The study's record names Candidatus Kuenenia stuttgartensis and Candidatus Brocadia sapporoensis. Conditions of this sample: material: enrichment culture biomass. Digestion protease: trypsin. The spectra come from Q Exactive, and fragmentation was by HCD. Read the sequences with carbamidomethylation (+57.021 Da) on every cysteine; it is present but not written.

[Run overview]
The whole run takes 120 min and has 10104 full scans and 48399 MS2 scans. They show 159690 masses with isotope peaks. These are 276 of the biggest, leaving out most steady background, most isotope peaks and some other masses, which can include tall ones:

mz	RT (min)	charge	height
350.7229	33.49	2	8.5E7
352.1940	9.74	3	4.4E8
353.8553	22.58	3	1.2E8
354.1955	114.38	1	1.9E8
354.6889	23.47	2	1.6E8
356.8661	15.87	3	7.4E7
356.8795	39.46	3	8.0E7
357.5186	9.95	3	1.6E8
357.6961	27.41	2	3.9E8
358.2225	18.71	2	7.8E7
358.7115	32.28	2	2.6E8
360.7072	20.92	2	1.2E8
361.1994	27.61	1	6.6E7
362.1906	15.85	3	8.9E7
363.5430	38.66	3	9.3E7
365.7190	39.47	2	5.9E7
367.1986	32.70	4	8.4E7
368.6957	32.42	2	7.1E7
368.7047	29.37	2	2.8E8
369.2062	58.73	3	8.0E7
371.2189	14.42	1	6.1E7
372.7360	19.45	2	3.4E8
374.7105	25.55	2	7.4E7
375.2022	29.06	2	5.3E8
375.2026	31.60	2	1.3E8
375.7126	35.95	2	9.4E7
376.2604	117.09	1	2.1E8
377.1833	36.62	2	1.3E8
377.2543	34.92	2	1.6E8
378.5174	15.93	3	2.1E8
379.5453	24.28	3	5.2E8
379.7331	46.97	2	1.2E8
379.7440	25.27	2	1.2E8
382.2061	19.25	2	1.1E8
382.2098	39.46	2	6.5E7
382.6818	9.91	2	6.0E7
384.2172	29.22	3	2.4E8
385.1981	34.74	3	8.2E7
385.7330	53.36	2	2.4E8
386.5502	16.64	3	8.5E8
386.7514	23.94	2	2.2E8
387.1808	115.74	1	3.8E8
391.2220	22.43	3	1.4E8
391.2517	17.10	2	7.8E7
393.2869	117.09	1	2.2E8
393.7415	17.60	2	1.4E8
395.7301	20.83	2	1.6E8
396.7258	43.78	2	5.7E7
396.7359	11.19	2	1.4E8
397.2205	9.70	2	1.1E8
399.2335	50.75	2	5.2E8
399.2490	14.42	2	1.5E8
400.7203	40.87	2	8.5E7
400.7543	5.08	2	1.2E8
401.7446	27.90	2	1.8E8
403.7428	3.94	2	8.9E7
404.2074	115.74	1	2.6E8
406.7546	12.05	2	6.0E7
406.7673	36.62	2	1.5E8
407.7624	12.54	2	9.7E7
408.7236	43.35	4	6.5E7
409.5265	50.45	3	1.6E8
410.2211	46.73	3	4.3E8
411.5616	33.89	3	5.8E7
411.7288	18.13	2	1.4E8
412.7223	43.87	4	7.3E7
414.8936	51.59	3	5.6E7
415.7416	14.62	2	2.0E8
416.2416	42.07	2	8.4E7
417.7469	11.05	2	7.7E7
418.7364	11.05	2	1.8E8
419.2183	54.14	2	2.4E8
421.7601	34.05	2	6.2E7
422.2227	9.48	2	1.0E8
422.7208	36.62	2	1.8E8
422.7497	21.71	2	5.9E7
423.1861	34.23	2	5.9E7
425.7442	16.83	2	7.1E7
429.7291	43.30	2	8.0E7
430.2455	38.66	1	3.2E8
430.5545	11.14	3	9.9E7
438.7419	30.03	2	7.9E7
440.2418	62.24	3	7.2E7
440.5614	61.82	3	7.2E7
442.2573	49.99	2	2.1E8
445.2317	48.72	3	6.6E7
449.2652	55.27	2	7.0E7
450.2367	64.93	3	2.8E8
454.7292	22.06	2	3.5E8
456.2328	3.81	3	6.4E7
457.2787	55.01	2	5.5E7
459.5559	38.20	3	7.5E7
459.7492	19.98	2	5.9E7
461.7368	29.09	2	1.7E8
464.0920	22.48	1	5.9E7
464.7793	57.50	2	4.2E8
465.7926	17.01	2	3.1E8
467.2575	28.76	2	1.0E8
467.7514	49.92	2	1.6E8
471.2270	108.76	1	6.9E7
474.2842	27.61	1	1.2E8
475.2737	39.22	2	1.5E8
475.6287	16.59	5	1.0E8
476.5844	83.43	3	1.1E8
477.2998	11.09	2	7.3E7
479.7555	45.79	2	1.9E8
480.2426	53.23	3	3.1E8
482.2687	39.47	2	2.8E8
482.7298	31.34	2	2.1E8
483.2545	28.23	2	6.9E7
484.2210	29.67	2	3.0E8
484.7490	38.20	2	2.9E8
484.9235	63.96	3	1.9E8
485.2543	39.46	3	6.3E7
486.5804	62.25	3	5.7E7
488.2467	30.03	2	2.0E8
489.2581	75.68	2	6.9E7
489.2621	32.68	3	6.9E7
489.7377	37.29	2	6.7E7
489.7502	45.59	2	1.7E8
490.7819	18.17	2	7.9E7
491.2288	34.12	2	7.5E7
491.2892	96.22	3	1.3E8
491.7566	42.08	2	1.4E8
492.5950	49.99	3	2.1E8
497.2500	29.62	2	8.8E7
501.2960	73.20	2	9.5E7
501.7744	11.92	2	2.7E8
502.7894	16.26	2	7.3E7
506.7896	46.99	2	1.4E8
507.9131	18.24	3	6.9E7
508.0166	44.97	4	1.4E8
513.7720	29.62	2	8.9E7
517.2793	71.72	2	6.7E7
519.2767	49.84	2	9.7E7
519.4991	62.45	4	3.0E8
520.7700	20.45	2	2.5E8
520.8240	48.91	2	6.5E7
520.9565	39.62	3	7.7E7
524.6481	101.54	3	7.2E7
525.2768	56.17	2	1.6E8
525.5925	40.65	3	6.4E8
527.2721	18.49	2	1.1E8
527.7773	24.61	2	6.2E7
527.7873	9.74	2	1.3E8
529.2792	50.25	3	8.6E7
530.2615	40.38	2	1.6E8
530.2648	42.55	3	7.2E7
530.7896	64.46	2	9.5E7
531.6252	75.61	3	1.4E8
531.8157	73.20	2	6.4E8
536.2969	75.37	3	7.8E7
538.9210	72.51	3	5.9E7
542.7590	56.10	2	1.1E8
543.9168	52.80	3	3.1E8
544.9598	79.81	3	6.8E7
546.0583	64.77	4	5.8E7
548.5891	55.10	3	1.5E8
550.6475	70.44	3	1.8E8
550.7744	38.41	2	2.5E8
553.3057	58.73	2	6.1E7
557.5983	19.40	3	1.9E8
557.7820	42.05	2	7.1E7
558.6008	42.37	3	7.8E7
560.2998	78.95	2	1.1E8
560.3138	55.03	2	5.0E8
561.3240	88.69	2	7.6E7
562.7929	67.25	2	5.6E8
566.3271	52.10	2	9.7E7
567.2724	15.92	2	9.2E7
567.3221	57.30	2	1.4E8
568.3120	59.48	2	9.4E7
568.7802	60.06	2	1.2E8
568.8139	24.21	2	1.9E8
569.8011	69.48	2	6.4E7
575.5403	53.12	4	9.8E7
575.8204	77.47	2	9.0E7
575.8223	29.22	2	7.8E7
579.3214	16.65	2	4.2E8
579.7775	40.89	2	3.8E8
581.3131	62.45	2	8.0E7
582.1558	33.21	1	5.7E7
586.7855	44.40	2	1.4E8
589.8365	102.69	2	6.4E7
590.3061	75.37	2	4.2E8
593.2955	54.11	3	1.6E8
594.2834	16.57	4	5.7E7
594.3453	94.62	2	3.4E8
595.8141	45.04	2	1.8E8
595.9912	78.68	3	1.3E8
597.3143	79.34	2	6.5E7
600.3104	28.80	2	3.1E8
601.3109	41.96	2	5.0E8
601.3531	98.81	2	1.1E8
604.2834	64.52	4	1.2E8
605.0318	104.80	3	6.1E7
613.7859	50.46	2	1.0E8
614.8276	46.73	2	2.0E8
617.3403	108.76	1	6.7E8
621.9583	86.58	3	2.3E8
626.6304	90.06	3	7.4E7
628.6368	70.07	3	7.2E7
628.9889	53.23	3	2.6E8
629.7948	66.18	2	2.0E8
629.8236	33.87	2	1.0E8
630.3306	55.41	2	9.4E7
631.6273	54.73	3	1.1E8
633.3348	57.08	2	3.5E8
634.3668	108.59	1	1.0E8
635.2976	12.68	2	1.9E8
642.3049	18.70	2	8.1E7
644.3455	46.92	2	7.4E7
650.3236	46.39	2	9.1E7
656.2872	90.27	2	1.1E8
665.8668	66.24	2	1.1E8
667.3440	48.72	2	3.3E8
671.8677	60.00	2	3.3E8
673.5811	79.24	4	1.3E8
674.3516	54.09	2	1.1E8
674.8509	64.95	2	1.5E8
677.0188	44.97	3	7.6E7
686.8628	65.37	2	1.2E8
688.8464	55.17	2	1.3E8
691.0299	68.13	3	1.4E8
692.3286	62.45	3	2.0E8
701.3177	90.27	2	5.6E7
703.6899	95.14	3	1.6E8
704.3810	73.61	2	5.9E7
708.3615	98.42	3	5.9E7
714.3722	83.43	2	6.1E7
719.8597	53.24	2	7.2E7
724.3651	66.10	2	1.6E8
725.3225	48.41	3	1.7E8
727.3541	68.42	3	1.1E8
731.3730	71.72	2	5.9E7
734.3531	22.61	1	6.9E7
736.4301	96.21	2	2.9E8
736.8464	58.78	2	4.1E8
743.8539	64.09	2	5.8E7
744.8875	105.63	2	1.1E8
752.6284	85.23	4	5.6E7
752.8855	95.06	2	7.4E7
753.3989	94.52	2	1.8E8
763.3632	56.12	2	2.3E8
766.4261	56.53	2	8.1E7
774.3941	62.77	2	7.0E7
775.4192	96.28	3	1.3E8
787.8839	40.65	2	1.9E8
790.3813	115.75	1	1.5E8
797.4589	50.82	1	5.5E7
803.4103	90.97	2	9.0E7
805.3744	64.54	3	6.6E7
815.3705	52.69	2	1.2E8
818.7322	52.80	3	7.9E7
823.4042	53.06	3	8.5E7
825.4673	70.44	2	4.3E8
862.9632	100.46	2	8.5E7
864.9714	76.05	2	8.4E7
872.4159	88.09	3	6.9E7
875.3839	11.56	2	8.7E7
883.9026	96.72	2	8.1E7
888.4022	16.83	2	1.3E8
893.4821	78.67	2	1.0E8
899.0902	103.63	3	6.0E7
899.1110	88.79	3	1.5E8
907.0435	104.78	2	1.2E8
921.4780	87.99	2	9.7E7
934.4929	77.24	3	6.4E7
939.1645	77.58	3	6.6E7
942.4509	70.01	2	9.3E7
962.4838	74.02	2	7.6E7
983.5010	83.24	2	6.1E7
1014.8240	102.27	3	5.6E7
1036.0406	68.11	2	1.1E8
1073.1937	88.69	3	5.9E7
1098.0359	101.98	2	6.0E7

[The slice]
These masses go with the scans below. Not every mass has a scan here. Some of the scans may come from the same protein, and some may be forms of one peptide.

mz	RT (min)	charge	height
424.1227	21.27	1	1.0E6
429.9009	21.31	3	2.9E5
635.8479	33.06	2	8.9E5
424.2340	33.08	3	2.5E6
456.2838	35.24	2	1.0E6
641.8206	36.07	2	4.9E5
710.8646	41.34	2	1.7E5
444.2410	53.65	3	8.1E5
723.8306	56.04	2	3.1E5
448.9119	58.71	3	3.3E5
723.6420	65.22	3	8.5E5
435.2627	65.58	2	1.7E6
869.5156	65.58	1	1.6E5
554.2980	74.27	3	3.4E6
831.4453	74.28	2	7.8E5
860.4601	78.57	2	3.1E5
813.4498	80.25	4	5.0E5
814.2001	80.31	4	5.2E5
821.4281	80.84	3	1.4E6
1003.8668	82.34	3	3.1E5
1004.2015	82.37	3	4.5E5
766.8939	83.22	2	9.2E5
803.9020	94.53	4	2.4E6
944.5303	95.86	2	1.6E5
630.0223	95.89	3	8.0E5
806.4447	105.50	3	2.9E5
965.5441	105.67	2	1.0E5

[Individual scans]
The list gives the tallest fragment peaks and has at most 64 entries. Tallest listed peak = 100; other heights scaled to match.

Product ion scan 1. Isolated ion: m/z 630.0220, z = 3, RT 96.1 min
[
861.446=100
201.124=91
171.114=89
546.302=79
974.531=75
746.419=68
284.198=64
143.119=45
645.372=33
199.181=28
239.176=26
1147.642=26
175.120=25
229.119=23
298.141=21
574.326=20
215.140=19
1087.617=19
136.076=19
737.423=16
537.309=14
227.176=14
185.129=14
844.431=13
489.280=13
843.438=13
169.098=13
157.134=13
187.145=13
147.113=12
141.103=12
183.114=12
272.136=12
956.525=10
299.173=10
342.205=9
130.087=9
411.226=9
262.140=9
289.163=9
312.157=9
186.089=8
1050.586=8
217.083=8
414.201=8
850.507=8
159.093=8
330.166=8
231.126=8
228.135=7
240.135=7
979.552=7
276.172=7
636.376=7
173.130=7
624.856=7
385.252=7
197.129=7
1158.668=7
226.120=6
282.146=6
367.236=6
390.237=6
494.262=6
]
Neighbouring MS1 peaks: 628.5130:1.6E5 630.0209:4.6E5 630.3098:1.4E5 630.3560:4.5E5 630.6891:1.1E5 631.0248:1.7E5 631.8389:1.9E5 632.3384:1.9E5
Putative peptide: DLQGILTPAEITVFKDK (prob. 99%)
Source protein: Large ribosomal subunit protein uL11 (rplK, Q1Q132, Kuenenia stuttgartiensis)
Marked peaks:
130.087  y1-NH3
147.113  y1
201.124  a2
229.119  b2
262.140  y2
284.198  int. GIL
298.141  int. PAE
299.173  int. LQG
390.237  y3
411.226  int. PAEI
414.201  b4
537.309  y4
574.326  y10(2+)
624.856  y11(2+)
636.376  y5
737.423  y6
850.507  y7
979.552  y8
1050.586  y9
1147.642  y10

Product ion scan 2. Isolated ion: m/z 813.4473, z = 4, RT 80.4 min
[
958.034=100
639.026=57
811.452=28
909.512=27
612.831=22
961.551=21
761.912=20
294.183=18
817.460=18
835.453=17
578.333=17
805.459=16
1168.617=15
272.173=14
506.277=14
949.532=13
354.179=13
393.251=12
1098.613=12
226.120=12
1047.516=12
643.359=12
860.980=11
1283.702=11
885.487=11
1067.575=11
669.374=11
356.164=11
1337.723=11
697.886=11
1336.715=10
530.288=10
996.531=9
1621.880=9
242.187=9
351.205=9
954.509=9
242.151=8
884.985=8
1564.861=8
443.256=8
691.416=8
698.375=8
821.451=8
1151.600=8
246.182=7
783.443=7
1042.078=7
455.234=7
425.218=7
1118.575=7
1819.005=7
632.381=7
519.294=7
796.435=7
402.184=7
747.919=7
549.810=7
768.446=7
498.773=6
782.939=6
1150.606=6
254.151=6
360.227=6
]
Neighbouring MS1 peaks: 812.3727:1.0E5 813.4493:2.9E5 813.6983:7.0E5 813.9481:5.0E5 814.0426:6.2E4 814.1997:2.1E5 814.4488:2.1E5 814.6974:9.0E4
Putative peptide: IKLQCPAGQATPAPPVGPALGQHGVNIGQFVK (prob. 99%)
Source protein: Large ribosomal subunit protein uL11 (rplK, Q1Q132, Kuenenia stuttgartiensis)
Marked peaks:
226.120  int. PAG
242.151  int. LQ
242.187  b2
246.182  y2
254.151  int. PVG
294.183  int. PPV
351.205  int. PPVG
354.179  int. PAGQ
393.251  y3
402.184  int. LQC
425.218  int. PAGQA
498.773  b9(2+)
519.294  int. PAPPVG
549.810  y10(2+)
578.333  y5
639.026  y19(3+)
643.359  b5
691.416  y6
782.939  y15(2+)
783.443  y15(2+) iso1
805.459  y7
811.452  b7
835.453  b17-NH3(2+)
860.980  y17(2+)
909.512  y18(2+)
949.532  y19-NH3(2+)
958.034  y19(2+)
961.551  y9
996.531  b9
1042.078  y21(2+)
1067.575  b10
1098.613  y10
1150.606  b11-H2O
1151.600  b11-NH3
1168.617  b11
1283.702  y12
1336.715  b13
1337.723  b13 iso1
1564.861  y15
1621.880  y16

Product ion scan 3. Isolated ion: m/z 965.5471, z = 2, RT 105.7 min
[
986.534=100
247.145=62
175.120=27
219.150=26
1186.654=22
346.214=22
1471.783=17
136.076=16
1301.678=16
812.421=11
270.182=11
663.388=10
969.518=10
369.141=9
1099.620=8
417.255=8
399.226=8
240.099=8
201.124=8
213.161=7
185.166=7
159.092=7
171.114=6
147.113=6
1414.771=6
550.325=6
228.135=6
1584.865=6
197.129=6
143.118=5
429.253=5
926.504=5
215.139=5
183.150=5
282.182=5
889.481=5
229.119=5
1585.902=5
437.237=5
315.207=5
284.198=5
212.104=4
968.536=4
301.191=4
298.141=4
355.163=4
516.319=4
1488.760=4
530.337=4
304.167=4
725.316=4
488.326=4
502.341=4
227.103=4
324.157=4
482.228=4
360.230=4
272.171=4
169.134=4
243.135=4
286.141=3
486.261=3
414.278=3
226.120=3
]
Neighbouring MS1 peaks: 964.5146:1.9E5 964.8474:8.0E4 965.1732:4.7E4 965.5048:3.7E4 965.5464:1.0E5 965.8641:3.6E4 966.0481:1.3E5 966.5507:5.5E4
Putative peptide: VFVLGLDSIPPELLFDR (prob. 99%)
Source protein: Cytochrome p450 hydroxylase MmcK-like protein (MmcK, Q1Q787, Kuenenia stuttgartiensis)
Marked peaks:
143.118  int. LG-CO
171.114  int. LG
175.120  y1
185.166  int. VL-CO
201.124  int. SI
213.161  int. VL
215.139  int. EL-CO
219.150  a2
227.103  int. PE
229.119  int. LD
243.135  int. EL
247.145  b2
270.182  int. VLG
284.198  int. LGL
286.141  int. GLD
324.157  int. PPE
346.214  b3
360.230  int. FVL
399.226  int. LGLD
417.255  int. FVLG
488.326  a5
516.319  b5
550.325  int. PPELL
663.388  y5
889.481  y7
986.534  y8
1099.620  y9
1186.654  y10
1301.678  y11
1414.771  y12
1471.783  y13
1584.865  y14

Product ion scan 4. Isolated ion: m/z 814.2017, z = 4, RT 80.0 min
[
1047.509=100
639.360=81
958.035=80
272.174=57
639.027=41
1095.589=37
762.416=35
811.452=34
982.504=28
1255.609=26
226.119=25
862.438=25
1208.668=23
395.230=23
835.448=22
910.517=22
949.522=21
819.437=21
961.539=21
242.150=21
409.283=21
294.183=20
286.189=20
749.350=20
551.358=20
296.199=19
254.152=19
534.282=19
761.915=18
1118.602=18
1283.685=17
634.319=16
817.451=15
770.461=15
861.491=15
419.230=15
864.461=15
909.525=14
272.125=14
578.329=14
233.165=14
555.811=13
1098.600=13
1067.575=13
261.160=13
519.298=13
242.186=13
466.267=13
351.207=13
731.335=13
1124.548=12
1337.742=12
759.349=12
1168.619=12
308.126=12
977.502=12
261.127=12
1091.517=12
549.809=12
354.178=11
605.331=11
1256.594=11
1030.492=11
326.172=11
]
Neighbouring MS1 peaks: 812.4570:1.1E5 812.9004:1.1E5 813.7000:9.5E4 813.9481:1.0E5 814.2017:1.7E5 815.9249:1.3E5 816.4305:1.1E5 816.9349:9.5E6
Putative peptide: IKLQCPAGQATPAPPVGPALGQHGVNIGQFVK with an M+3 precursor (prob. 90%)
Source protein: Large ribosomal subunit protein uL11 (rplK, Q1Q132, Kuenenia stuttgartiensis)
Marked peaks:
226.119  int. PAG
233.165  b4-H2O(2+)
242.150  int. ALG
242.186  b2
254.152  int. PVG
261.160  y4(2+)
294.183  int. PPV
351.207  int. PPVG
354.178  int. PAGQ
466.267  y13(3+)
519.298  int. PAPPVG
534.282  b10(2+)
549.809  y10(2+)
578.329  y5
605.331  y11-NH3(2+)
639.027  y19(3+)
639.360  y19(3+) iso1
811.452  b7
835.448  b17-NH3(2+)
949.522  y19-NH3(2+)
958.035  y19(2+)
961.539  y9
1067.575  b10
1098.600  y10
1168.619  b11
1283.685  y12

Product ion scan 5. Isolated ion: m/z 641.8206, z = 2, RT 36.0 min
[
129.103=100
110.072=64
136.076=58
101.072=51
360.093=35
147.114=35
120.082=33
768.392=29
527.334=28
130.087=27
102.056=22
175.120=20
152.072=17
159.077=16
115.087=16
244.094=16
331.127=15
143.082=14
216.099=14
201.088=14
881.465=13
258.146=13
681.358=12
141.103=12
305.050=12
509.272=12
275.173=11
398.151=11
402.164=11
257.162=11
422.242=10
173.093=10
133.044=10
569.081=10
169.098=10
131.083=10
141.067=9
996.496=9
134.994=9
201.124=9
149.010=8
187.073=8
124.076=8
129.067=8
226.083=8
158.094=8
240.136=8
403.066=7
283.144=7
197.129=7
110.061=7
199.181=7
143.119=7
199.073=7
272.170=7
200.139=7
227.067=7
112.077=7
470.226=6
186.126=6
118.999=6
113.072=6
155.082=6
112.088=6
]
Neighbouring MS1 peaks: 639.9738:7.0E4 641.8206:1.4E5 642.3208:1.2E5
Putative peptide: ASQDLSTASFQK (prob. 99%)
Source protein: DUF2281 domain-containing protein (KsCSTR_00380, Q1PVA0, Kuenenia stuttgartiensis)
Marked peaks:
101.072  imm(Q)
120.082  imm(F)
129.103  y1-H2O
130.087  y1-NH3
131.083  a2
141.067  b2-H2O
147.114  y1
159.077  b2
257.162  y2-H2O
258.146  y2-NH3
275.173  y2
331.127  int. SQD
402.164  b4
422.242  y3
509.272  y4
681.358  y6
768.392  y7
881.465  y8
996.496  y9

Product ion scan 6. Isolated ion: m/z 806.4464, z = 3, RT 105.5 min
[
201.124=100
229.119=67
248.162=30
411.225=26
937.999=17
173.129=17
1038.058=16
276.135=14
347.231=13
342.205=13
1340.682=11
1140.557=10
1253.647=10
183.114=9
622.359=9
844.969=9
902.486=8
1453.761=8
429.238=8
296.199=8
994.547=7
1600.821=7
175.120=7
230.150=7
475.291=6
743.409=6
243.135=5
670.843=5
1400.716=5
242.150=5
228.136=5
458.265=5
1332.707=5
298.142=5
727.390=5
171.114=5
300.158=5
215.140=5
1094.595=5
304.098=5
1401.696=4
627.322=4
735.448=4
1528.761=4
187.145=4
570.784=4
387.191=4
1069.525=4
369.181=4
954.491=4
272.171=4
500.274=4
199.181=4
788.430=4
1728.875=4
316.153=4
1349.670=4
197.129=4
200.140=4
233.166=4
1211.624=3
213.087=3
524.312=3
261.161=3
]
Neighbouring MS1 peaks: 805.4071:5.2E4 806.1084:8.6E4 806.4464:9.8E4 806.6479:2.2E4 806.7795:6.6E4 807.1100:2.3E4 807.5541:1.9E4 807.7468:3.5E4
Putative peptide: DLISIADLSRPEIEEIFQVTK with an M+1 precursor (prob. 99%)
Source protein: Ornithine carbamoyltransferase (argF, Q1PXA2, Kuenenia stuttgartiensis)
Marked peaks:
200.140  int. QV-CO
201.124  a2
215.140  int. EI-CO
228.136  int. QV
229.119  b2
230.150  y2-H2O
233.166  int. IF-CO
243.135  int. EI
248.162  y2
261.161  int. IF
276.135  int. FQ
298.142  int. DLS-H2O
300.158  int. IAD
316.153  int. DLS
342.205  b3
347.231  y3
387.191  int. SIAD
411.225  b4-H2O
429.238  b4
458.265  y4-NH3
475.291  y4
524.312  b5-H2O
622.359  y5
735.448  y6
788.430  y13(2+)
844.969  y14(2+)
902.486  y15(2+)
937.999  y16(2+)
994.547  y17(2+)
1038.058  y18(2+)
1094.595  y19(2+)
1332.707  y11

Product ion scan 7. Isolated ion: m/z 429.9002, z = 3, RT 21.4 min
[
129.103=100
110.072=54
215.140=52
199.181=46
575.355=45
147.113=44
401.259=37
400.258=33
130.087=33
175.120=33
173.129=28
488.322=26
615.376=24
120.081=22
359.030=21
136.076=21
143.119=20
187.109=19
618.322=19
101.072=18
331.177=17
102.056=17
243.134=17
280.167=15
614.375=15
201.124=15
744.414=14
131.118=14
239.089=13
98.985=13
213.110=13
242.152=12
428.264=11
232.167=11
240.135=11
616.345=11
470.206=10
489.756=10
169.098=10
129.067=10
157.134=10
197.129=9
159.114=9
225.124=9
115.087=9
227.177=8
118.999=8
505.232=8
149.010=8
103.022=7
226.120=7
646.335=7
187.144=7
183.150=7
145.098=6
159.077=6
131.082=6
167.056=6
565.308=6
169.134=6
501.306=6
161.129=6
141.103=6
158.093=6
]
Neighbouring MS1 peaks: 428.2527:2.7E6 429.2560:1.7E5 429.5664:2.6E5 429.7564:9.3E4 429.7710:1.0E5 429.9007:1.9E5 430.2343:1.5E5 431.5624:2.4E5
Putative peptide: IIEGTAHTM[Oxidation]GLK with an M+1 precursor (prob. 35%)
Source protein: Large ribosomal subunit protein uL11 (rplK, Q1Q132, Kuenenia stuttgartiensis), if the peptide is right
Marked peaks:
102.056  imm(E)
110.072  imm(H)
129.103  y1-H2O
130.087  y1-NH3
147.113  y1
159.114  y3(2+)
199.181  a2
227.177  b2
400.258  y4-CH4SO
501.306  y5-CH4SO
505.232  b10-H2O(2+)
565.308  y5

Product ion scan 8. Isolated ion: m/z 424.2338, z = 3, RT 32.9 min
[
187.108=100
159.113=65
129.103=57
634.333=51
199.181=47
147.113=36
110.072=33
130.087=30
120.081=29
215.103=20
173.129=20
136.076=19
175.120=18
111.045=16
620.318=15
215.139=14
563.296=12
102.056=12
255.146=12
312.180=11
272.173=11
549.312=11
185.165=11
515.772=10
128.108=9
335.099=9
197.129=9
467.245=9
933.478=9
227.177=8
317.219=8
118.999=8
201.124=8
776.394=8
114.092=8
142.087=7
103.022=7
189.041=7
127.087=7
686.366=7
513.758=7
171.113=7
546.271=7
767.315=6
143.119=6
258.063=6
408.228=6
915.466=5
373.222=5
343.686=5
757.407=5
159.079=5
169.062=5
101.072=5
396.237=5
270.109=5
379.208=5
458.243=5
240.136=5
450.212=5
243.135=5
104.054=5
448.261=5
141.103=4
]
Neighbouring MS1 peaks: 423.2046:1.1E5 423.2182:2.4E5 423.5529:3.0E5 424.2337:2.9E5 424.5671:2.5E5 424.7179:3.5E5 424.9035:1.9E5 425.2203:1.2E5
Putative peptide: IIEGTAHTMGLK (prob. 99%)
Source protein: Large ribosomal subunit protein uL11 (rplK, Q1Q132, Kuenenia stuttgartiensis)
Marked peaks:
102.056  imm(E)
104.054  imm(M)
110.072  imm(H)
129.103  y1-H2O
130.087  y1-NH3
147.113  y1
159.113  y3(2+)
199.181  a2
227.177  b2
317.219  y3
343.686  y6(2+)
379.208  y7(2+)
448.261  y4
458.243  y9(2+)
513.758  y10-H2O(2+)
549.312  y5
686.366  y6
757.407  y7
915.466  y9

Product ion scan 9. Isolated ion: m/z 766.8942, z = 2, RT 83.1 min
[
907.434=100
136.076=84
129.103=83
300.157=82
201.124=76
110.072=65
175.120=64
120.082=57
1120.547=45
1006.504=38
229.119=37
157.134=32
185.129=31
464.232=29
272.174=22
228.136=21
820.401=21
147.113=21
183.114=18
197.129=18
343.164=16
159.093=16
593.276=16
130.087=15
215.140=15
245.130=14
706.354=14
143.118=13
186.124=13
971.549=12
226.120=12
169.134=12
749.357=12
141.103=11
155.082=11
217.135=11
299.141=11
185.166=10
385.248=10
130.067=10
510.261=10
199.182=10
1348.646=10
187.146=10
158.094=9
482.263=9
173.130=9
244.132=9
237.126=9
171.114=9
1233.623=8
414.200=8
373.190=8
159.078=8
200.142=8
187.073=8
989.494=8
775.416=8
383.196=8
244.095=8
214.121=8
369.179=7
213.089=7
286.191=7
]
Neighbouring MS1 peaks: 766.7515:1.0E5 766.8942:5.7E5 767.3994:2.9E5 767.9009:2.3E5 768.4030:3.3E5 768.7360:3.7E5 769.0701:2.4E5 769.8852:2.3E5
Putative peptide: LADLNVSNLESAMR (prob. 99%)
Source protein: Large ribosomal subunit protein uL11 (rplK, Q1Q132, Kuenenia stuttgartiensis)
Marked peaks:
157.134  a2
158.094  y1-NH3
175.120  y1
185.129  b2
300.157  b3
343.164  int. DLN
414.200  int. ADLN
464.232  y4
510.261  b5-NH3
593.276  y5
706.354  y6
820.401  y7
907.434  y8
1006.504  y9
1120.547  y10
1233.623  y11
1348.646  y12

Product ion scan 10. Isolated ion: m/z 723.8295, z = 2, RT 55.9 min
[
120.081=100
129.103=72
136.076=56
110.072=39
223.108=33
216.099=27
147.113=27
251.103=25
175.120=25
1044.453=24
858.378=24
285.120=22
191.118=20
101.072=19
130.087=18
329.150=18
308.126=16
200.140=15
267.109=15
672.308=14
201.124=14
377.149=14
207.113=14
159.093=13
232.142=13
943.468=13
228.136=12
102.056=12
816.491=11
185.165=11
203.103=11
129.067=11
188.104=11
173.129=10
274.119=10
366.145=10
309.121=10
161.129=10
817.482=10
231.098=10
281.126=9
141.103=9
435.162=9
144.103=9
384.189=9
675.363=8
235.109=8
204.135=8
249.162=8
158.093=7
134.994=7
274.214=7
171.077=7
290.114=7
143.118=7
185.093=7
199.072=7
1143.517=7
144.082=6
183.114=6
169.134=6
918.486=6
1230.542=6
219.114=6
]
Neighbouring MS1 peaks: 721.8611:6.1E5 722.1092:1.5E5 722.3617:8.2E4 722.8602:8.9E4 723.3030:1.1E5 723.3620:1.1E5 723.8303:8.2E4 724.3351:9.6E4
Putative peptide: NTSVWGEGGYYGR with an M+1 precursor (prob. 99%)
Source protein: Cytochrome p450 hydroxylase MmcK-like protein (MmcK, Q1Q787, Kuenenia stuttgartiensis)
Marked peaks:
102.056  imm(E)
136.076  imm(Y)
158.093  y1-NH3
159.093  imm(W)
175.120  y1
188.104  a2
199.072  b2-NH3
216.099  b2
232.142  y2
285.120  b3-H2O
384.189  b4-H2O
672.308  y6
858.378  y8
1044.453  y9
1143.517  y10
1230.542  y11

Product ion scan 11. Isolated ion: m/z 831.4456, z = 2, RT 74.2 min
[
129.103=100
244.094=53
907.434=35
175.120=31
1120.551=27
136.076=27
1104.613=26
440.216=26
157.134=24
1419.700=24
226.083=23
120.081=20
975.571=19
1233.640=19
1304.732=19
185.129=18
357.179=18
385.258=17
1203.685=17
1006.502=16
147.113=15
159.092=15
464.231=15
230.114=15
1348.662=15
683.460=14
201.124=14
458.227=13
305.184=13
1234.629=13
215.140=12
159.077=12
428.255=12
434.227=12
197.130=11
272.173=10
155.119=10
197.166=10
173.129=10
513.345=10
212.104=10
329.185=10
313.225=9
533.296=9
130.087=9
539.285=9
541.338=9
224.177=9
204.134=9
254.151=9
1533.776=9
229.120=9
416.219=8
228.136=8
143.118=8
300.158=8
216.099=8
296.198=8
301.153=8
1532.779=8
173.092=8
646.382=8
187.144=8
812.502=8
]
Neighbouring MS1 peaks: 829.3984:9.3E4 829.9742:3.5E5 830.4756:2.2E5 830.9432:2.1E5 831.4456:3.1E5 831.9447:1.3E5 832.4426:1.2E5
Putative peptide: KLADLNVSNLESAMR with an M+1 precursor (prob. 99%)
Source protein: Large ribosomal subunit protein uL11 (rplK, Q1Q132, Kuenenia stuttgartiensis)
Marked peaks:
175.120  y1
224.177  b2-H2O
296.198  b3-NH3
300.158  int. LAD
301.153  int. NVS
313.225  b3
357.179  int. NLE
428.255  b4
464.231  y4
513.345  a5
541.338  b5
907.434  y8
1006.502  y9
1120.551  y10
1233.640  y11
1348.662  y12
1419.700  y13
1532.779  y14
1533.776  y14 iso1

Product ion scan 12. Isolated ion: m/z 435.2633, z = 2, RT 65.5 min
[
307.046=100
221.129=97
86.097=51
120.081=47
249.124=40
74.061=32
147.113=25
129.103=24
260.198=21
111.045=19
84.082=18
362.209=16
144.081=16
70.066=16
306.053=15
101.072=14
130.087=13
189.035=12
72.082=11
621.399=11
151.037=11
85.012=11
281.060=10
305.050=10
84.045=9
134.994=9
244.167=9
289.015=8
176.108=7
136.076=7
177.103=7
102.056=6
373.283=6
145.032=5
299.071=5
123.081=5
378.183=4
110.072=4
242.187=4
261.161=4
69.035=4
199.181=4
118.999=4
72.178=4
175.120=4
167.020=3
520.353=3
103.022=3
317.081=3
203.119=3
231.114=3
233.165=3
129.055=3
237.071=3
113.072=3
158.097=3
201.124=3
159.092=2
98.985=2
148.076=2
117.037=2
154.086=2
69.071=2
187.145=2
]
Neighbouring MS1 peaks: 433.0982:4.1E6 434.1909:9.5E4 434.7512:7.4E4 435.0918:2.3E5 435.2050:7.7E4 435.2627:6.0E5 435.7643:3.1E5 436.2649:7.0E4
Putative peptide: TFTFIIK (prob. 99%)
Source protein: Large ribosomal subunit protein uL11 (rplK, Q1Q132, Kuenenia stuttgartiensis)
Marked peaks:
74.061  a1
84.082  imm(K-NH3)
86.097  imm(L/I)
120.081  imm(F)
129.103  y1-H2O
130.087  y1-NH3
147.113  y1
221.129  a2
231.114  b2-H2O
233.165  int. FI-CO
242.187  y2-H2O
249.124  b2
260.198  y2
261.161  int. FI
362.209  int. TFI
373.283  y3
520.353  y4
621.399  y5

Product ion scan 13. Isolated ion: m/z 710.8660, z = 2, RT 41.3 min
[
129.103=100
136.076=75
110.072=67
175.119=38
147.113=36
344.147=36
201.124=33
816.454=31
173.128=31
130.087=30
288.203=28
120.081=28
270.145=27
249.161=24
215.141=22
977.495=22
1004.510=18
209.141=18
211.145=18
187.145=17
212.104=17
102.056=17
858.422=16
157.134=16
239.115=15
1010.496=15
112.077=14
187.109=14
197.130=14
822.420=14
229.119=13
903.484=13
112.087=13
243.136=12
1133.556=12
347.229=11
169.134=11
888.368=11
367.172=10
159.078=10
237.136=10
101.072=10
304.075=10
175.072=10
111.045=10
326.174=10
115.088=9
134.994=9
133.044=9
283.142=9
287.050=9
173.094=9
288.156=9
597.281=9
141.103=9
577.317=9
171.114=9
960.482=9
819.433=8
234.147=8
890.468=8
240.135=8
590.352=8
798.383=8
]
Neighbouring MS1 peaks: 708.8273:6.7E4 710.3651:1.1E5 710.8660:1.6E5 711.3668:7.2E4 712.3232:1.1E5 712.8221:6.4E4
Putative peptide: SSIETSPETAASLK (prob. 99%)
Source protein: Transcription elongation factor GreA (greA, Q1PYP5, Kuenenia stuttgartiensis)
Marked peaks:
102.056  imm(E)
129.103  y1-H2O
130.087  y1-NH3
147.113  y1
175.072  b2
270.145  b3-H2O
288.156  b3
347.229  y3
590.352  y6
816.454  y8
903.484  y9

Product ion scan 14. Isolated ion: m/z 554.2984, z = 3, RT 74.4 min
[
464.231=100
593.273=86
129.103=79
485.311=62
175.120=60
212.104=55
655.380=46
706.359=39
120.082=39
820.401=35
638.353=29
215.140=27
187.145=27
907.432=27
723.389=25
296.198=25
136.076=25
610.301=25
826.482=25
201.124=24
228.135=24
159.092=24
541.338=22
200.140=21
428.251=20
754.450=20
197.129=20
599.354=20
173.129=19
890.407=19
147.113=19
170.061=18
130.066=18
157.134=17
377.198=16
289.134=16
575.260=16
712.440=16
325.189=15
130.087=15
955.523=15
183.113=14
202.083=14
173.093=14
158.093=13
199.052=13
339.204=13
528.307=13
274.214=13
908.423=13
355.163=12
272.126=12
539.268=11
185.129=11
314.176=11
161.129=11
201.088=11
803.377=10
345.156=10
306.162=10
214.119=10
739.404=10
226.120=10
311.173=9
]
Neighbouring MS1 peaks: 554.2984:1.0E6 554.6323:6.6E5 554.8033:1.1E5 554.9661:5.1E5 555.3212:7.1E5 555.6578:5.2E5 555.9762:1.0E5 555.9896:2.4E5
Compared with scan 9, the neutral mass is about 128.10 Da heavier. Shared peaks include that scan's y1, y4, y5, y6, y7 and y8. Shifted by that mass: scan 9's b3 to 428.251 (b4 here).
Putative peptide: KLADLNVSNLESAMR (prob. 99%)
Source protein: Large ribosomal subunit protein uL11 (rplK, Q1Q132, Kuenenia stuttgartiensis)
Marked peaks:
157.134  int. LA-CO
158.093  y1-NH3
175.120  y1
185.129  int. LA
200.140  int. LN-CO
202.083  int. SN
214.119  int. NV
228.135  int. LN
289.134  y2-NH3
296.198  b3-NH3
306.162  y2
377.198  y3
428.251  b4
464.231  y4
541.338  b5
575.260  y5-H2O
593.273  y5
638.353  b6-NH3
655.380  b6
706.359  y6
754.450  b7
803.377  y7-NH3
820.401  y7
890.407  y8-NH3
907.432  y8
955.523  b9

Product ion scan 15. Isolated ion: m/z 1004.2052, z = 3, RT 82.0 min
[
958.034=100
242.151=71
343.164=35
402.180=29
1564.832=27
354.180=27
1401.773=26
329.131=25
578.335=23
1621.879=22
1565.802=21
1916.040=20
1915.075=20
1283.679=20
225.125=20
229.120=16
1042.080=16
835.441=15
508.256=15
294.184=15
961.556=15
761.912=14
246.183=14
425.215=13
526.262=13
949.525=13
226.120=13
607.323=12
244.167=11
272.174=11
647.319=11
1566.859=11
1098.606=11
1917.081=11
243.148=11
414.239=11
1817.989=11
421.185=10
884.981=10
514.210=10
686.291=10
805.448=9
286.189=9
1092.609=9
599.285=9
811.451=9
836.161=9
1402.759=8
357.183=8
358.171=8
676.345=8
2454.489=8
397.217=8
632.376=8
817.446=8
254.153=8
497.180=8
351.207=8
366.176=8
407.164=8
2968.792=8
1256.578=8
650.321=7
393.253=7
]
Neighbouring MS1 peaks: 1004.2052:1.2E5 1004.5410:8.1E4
Putative peptide: LQCPAGQATPAPPVGPALGQHGVNIGQFVK with an M+1 precursor (prob. 98%)
Source protein: Large ribosomal subunit protein uL11 (rplK, Q1Q132, Kuenenia stuttgartiensis)
Marked peaks:
225.125  b2-NH3
226.120  int. PAG
242.151  b2
246.183  y2
254.153  int. PVG
294.184  int. PPV
329.131  int. CPA
354.180  int. PAGQ
358.171  int. GQAT
393.253  y3
402.180  b3
425.215  int. PAGQA
526.262  int. PAGQAT
578.335  y5
805.448  y7
811.451  y16(2+)
949.525  y19-NH3(2+)
958.034  y19(2+)
961.556  y9
1042.080  y21(2+)
1092.609  y22(2+)
1098.606  y10
1283.679  y12
1564.832  y15
1621.879  y16
1817.989  y18
1915.075  y19

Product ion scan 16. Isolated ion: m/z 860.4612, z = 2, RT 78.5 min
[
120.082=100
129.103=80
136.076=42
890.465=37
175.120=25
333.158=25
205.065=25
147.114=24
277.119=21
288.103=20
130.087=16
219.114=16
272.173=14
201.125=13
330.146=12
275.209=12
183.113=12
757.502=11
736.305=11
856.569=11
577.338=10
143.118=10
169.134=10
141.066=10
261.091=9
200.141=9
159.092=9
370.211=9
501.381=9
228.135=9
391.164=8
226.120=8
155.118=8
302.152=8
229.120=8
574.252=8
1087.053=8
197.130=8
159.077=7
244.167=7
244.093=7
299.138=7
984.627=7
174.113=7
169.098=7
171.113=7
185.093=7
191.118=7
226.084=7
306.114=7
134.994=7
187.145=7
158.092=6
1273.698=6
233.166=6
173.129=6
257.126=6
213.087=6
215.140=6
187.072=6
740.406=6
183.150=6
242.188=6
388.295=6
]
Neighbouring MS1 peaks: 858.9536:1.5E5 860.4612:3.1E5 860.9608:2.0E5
Putative peptide: [Gln->pyro-Glu]-QAFENYQVNAALLKK (prob. 99%)
Source protein: Ornithine carbamoyltransferase (argF, Q1PXA2, Kuenenia stuttgartiensis)
Marked peaks:
120.082  imm(F)
129.103  y1-H2O
130.087  y1-NH3
136.076  imm(Y)
147.114  y1
257.126  int. NAA
275.209  y2
302.152  a3
330.146  b3
370.211  int. NAAL
388.295  y3
391.164  int. FEN
501.381  y4
736.305  b6
757.502  y7
856.569  y8
984.627  y9

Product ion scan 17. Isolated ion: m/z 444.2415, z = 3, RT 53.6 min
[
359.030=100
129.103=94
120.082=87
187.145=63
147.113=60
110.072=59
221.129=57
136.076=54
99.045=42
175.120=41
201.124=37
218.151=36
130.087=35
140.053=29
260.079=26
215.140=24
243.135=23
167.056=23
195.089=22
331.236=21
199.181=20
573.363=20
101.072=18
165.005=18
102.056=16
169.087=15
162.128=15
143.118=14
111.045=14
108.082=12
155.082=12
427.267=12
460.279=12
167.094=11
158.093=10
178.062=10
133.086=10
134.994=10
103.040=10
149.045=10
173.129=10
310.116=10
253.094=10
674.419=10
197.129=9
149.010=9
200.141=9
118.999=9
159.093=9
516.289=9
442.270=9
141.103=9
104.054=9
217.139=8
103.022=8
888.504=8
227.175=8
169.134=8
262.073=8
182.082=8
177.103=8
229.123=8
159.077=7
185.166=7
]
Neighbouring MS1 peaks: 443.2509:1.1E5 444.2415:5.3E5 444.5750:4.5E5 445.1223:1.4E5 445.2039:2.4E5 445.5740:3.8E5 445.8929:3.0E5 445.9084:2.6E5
Putative peptide: TFGHDTVLELAK (prob. 99%)
Source protein: Ornithine carbamoyltransferase (argF, Q1PXA2, Kuenenia stuttgartiensis)
Marked peaks:
102.056  imm(E)
110.072  imm(H)
120.082  imm(F)
129.103  y1-H2O
130.087  y1-NH3
147.113  y1
200.141  y2-H2O
201.124  y2-NH3
218.151  y2
221.129  a2
310.116  int. GHD
331.236  y3
442.270  y4-H2O
460.279  y4
573.363  y5
888.504  y8

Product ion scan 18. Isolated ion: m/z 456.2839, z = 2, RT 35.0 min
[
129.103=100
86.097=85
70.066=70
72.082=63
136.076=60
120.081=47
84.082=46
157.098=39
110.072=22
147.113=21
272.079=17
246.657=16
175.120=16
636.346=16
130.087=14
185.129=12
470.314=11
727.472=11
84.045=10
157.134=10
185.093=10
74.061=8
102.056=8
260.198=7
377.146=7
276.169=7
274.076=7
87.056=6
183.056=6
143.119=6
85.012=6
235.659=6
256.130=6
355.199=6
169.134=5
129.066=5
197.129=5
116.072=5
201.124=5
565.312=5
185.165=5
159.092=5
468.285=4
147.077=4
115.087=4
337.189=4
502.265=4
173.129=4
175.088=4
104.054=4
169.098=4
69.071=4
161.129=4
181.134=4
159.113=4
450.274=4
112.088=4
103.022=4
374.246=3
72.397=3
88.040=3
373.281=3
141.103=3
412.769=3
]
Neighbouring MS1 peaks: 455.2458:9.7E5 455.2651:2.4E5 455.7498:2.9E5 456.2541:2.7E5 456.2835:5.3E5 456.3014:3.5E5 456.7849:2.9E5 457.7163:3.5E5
Putative peptide: SPPASVLLK (prob. 95%)
Source protein: Large ribosomal subunit protein uL11 (rplK, Q1Q132, Kuenenia stuttgartiensis)
Marked peaks:
70.066  imm(P)
72.082  imm(V)
84.082  imm(K-NH3)
86.097  imm(L/I)
129.103  y1-H2O
130.087  y1-NH3
147.113  y1
157.098  a2
185.093  b2
256.130  int. PAS
260.198  y2
355.199  int. PASV
373.281  y3
412.769  y8(2+)
468.285  int. PASVL
727.472  y7

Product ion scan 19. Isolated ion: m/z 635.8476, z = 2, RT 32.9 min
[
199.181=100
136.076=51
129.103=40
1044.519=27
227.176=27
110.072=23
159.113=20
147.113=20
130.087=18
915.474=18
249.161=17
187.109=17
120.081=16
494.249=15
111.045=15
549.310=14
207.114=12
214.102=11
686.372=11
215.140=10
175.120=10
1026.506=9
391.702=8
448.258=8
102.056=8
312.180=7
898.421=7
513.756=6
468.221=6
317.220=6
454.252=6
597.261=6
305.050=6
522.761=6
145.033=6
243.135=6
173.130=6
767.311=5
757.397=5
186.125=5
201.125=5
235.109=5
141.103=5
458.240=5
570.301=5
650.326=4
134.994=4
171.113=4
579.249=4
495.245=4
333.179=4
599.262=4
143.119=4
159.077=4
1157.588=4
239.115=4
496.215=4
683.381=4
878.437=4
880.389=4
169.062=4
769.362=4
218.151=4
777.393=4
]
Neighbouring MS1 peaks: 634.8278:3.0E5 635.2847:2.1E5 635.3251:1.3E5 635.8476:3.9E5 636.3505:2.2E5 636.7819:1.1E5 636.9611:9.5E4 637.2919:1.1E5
The same neutral mass as scan 8, at another charge and at about the same time. Recurring here: scan 8's y1, y3, y4, y5, y6, y7, y9 and y9(2+).
Putative peptide: IIEGTAHTMGLK (prob. 99%)
Source protein: Large ribosomal subunit protein uL11 (rplK, Q1Q132, Kuenenia stuttgartiensis)
Marked peaks:
102.056  imm(E)
110.072  imm(H)
129.103  y1-H2O
130.087  y1-NH3
143.119  int. GL-CO
147.113  y1
159.077  int. GT
171.113  int. GL
199.181  a2
215.140  int. IE-CO
227.176  b2
239.115  int. HT
243.135  int. IE
317.220  y3
448.258  y4
458.240  y9(2+)
513.756  y10-H2O(2+)
522.761  y10(2+)
549.310  y5
570.301  y11-H2O(2+)
686.372  y6
757.397  y7
915.474  y9
1026.506  y10-H2O
1044.519  y10
1157.588  y11

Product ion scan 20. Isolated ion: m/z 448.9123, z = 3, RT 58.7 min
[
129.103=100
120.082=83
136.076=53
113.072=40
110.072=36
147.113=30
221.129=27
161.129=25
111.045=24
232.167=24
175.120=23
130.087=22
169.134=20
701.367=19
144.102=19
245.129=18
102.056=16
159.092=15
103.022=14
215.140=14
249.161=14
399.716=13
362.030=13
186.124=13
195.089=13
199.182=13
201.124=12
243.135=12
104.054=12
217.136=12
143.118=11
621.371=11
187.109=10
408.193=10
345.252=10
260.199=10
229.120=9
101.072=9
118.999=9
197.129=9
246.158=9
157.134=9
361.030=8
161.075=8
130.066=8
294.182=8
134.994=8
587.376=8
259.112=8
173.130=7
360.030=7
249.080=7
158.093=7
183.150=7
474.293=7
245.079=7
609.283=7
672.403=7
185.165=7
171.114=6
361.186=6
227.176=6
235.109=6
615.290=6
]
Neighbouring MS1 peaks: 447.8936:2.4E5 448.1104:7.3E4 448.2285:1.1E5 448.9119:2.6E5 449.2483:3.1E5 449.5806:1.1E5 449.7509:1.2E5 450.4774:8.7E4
Putative peptide: no reliable match

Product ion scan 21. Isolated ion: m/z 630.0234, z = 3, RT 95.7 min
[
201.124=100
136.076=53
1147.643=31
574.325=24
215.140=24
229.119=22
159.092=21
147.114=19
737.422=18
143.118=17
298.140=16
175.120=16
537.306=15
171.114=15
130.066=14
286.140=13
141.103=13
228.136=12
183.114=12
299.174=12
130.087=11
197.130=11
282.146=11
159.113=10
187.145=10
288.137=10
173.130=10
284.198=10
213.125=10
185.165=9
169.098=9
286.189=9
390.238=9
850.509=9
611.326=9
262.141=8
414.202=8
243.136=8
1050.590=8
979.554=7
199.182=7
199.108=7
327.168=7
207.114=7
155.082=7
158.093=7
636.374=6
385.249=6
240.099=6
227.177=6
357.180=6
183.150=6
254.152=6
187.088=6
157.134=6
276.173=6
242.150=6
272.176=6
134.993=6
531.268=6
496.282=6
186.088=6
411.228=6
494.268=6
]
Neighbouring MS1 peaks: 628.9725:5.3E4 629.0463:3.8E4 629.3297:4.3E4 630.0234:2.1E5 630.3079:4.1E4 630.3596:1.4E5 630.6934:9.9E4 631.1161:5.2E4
Same precursor as scan 1 and at about the same time. The peaks in common include scan 1's y4, y5, y6, y7, y8, y9, y10 and y10(2+).
Putative peptide: DLQGILTPAEITVFKDK (prob. 99%)
Source protein: Large ribosomal subunit protein uL11 (rplK, Q1Q132, Kuenenia stuttgartiensis)
Marked peaks:
130.087  y1-NH3
147.114  y1
201.124  a2
229.119  b2
262.141  y2
284.198  int. GIL
298.140  int. PAE
299.174  int. LQG
357.180  b3
385.249  int. GILT
390.238  y3
411.228  int. PAEI
414.202  b4
537.306  y4
574.325  y10(2+)
636.374  y5
737.422  y6
850.509  y7
979.554  y8
1050.590  y9
1147.643  y10

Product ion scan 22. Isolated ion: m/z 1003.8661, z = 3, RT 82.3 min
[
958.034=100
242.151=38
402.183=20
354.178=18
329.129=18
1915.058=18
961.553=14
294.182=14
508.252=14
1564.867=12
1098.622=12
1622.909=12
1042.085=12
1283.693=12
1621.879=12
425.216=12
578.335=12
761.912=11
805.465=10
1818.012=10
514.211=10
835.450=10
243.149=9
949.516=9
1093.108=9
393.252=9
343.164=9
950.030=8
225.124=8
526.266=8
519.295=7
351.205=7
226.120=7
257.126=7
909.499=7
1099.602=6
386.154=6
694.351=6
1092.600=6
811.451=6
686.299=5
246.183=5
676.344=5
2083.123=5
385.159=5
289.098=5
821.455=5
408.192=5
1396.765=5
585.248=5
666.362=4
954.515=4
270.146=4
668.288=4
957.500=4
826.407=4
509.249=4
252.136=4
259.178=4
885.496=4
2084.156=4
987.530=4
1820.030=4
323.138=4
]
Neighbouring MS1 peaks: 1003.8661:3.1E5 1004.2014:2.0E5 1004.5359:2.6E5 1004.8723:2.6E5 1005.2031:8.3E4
Against scan 2, the neutral mass is about 241.18 Da lighter. Shared peaks include that scan's y9, y10, y12, y15, y16, y18(2+), y19(2+) and y21(2+). Moved by the same mass: scan 2's b5 to 402.183 (b3 here), b10 to 826.407 (b8 here).
Putative peptide: LQCPAGQATPAPPVGPALGQHGVNIGQFVK (prob. 99%)
Source protein: Large ribosomal subunit protein uL11 (rplK, Q1Q132, Kuenenia stuttgartiensis)
Marked peaks:
225.124  b2-NH3
226.120  int. PAG
242.151  b2
246.183  y2
252.136  int. ATP-H2O
257.126  int. AGQ
270.146  int. ATP
289.098  int. QC
294.182  int. PPV
329.129  int. CPA
351.205  int. PPVG
354.178  int. PAGQ
385.159  b3-NH3
386.154  int. QCP
393.252  y3
402.183  b3
425.216  int. PAGQA
519.295  int. PAPPVG
526.266  int. PAGQAT
578.335  y5
805.465  y7
811.451  y16(2+)
826.407  b8
909.499  y18(2+)
949.516  y19-NH3(2+)
958.034  y19(2+)
961.553  y9
1042.085  y21(2+)
1092.600  y22(2+)
1093.108  y22(2+) iso1
1098.622  y10
1283.693  y12
1396.765  y13
1564.867  y15
1621.879  y16
1818.012  y18
1915.058  y19
2083.123  y21

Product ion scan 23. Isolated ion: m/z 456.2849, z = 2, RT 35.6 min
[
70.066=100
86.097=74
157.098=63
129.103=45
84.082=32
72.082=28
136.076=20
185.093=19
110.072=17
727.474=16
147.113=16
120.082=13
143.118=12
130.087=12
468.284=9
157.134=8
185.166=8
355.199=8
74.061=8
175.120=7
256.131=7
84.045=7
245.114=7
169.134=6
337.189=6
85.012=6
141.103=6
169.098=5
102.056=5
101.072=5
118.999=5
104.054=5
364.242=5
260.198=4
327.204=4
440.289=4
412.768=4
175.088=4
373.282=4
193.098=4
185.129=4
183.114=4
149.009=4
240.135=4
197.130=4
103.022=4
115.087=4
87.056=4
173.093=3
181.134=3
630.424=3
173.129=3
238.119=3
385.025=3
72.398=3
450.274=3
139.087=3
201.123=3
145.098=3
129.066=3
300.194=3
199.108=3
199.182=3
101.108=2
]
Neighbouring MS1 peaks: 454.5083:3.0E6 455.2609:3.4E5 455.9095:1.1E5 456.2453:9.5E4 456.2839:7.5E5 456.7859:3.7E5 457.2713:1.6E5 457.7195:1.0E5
The same precursor as scan 18. Shared peaks include that scan's b2, y1, y2, y3, y7 and y8(2+).
Putative peptide: SPPASVLLK (prob. 98%)
Source protein: Large ribosomal subunit protein uL11 (rplK, Q1Q132, Kuenenia stuttgartiensis)
Marked peaks:
70.066  imm(P)
72.082  imm(V)
84.082  imm(K-NH3)
86.097  imm(L/I)
101.108  imm(K)
129.103  y1-H2O
130.087  y1-NH3
141.103  int. PA-CO
147.113  y1
157.098  a2
169.098  int. PA
185.093  b2
238.119  int. PAS-H2O
256.131  int. PAS
260.198  y2
300.194  int. SVL
355.199  int. PASV
364.242  y7(2+)
373.282  y3
412.768  y8(2+)
468.284  int. PASVL
630.424  y6
727.474  y7

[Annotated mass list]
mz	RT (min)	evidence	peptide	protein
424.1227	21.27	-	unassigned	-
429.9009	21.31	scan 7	IIEGTAHTM[Oxidation]GLK with an M+1 precursor (only a guess)	rplK, if the peptide is right
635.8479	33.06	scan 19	IIEGTAHTMGLK	rplK
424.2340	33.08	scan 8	IIEGTAHTMGLK	rplK
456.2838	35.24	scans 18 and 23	SPPASVLLK	rplK
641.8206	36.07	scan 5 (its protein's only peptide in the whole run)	ASQDLSTASFQK	DUF2281 domain-containing protein (Q1PVA0) (rests on one peptide)
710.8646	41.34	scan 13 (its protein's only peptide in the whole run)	SSIETSPETAASLK	greA (rests on one peptide)
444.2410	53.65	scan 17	TFGHDTVLELAK	argF
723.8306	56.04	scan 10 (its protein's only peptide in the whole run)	NTSVWGEGGYYGR with an M+1 precursor	MmcK (rests on one peptide)
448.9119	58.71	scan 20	unassigned	-
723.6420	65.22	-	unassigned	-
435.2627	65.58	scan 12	TFTFIIK	rplK
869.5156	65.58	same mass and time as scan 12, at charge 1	TFTFIIK	rplK
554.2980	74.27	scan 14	KLADLNVSNLESAMR	rplK
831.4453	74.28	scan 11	KLADLNVSNLESAMR with an M+1 precursor	rplK
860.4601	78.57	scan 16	[Gln->pyro-Glu]-QAFENYQVNAALLKK	argF
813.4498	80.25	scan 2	IKLQCPAGQATPAPPVGPALGQHGVNIGQFVK	rplK
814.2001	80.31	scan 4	IKLQCPAGQATPAPPVGPALGQHGVNIGQFVK with an M+3 precursor	rplK
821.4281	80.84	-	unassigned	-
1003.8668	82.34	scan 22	LQCPAGQATPAPPVGPALGQHGVNIGQFVK	rplK
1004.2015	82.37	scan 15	LQCPAGQATPAPPVGPALGQHGVNIGQFVK with an M+1 precursor	rplK
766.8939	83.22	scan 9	LADLNVSNLESAMR	rplK
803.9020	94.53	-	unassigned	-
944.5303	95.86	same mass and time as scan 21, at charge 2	DLQGILTPAEITVFKDK	rplK
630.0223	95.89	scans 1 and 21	DLQGILTPAEITVFKDK	rplK
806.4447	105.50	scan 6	DLISIADLSRPEIEEIFQVTK with an M+1 precursor	argF
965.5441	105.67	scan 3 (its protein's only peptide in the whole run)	VFVLGLDSIPPELLFDR	MmcK (rests on one peptide)

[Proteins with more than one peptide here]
- Scans 1, 2, 4, 8, 9, 11, 12, 14, 15, 18, 19, 21, 22 and 23: 8 peptides of Large ribosomal subunit protein uL11 (rplK, Q1Q132, Kuenenia stuttgartiensis). These scans cover residues 9-40, 48-80 and 112-138 of its 141 residues. Scan 7 may belong here too.
- Scans 3 and 10: 2 peptides of Cytochrome p450 hydroxylase MmcK-like protein (MmcK, Q1Q787, Kuenenia stuttgartiensis). These scans cover residues 8-24 and 305-317 of its 462 residues.
- Scans 6, 16 and 17: 3 peptides of Ornithine carbamoyltransferase (argF, Q1PXA2, Kuenenia stuttgartiensis). These scans cover residues 10-30, 110-121 and 246-260 of its 312 residues.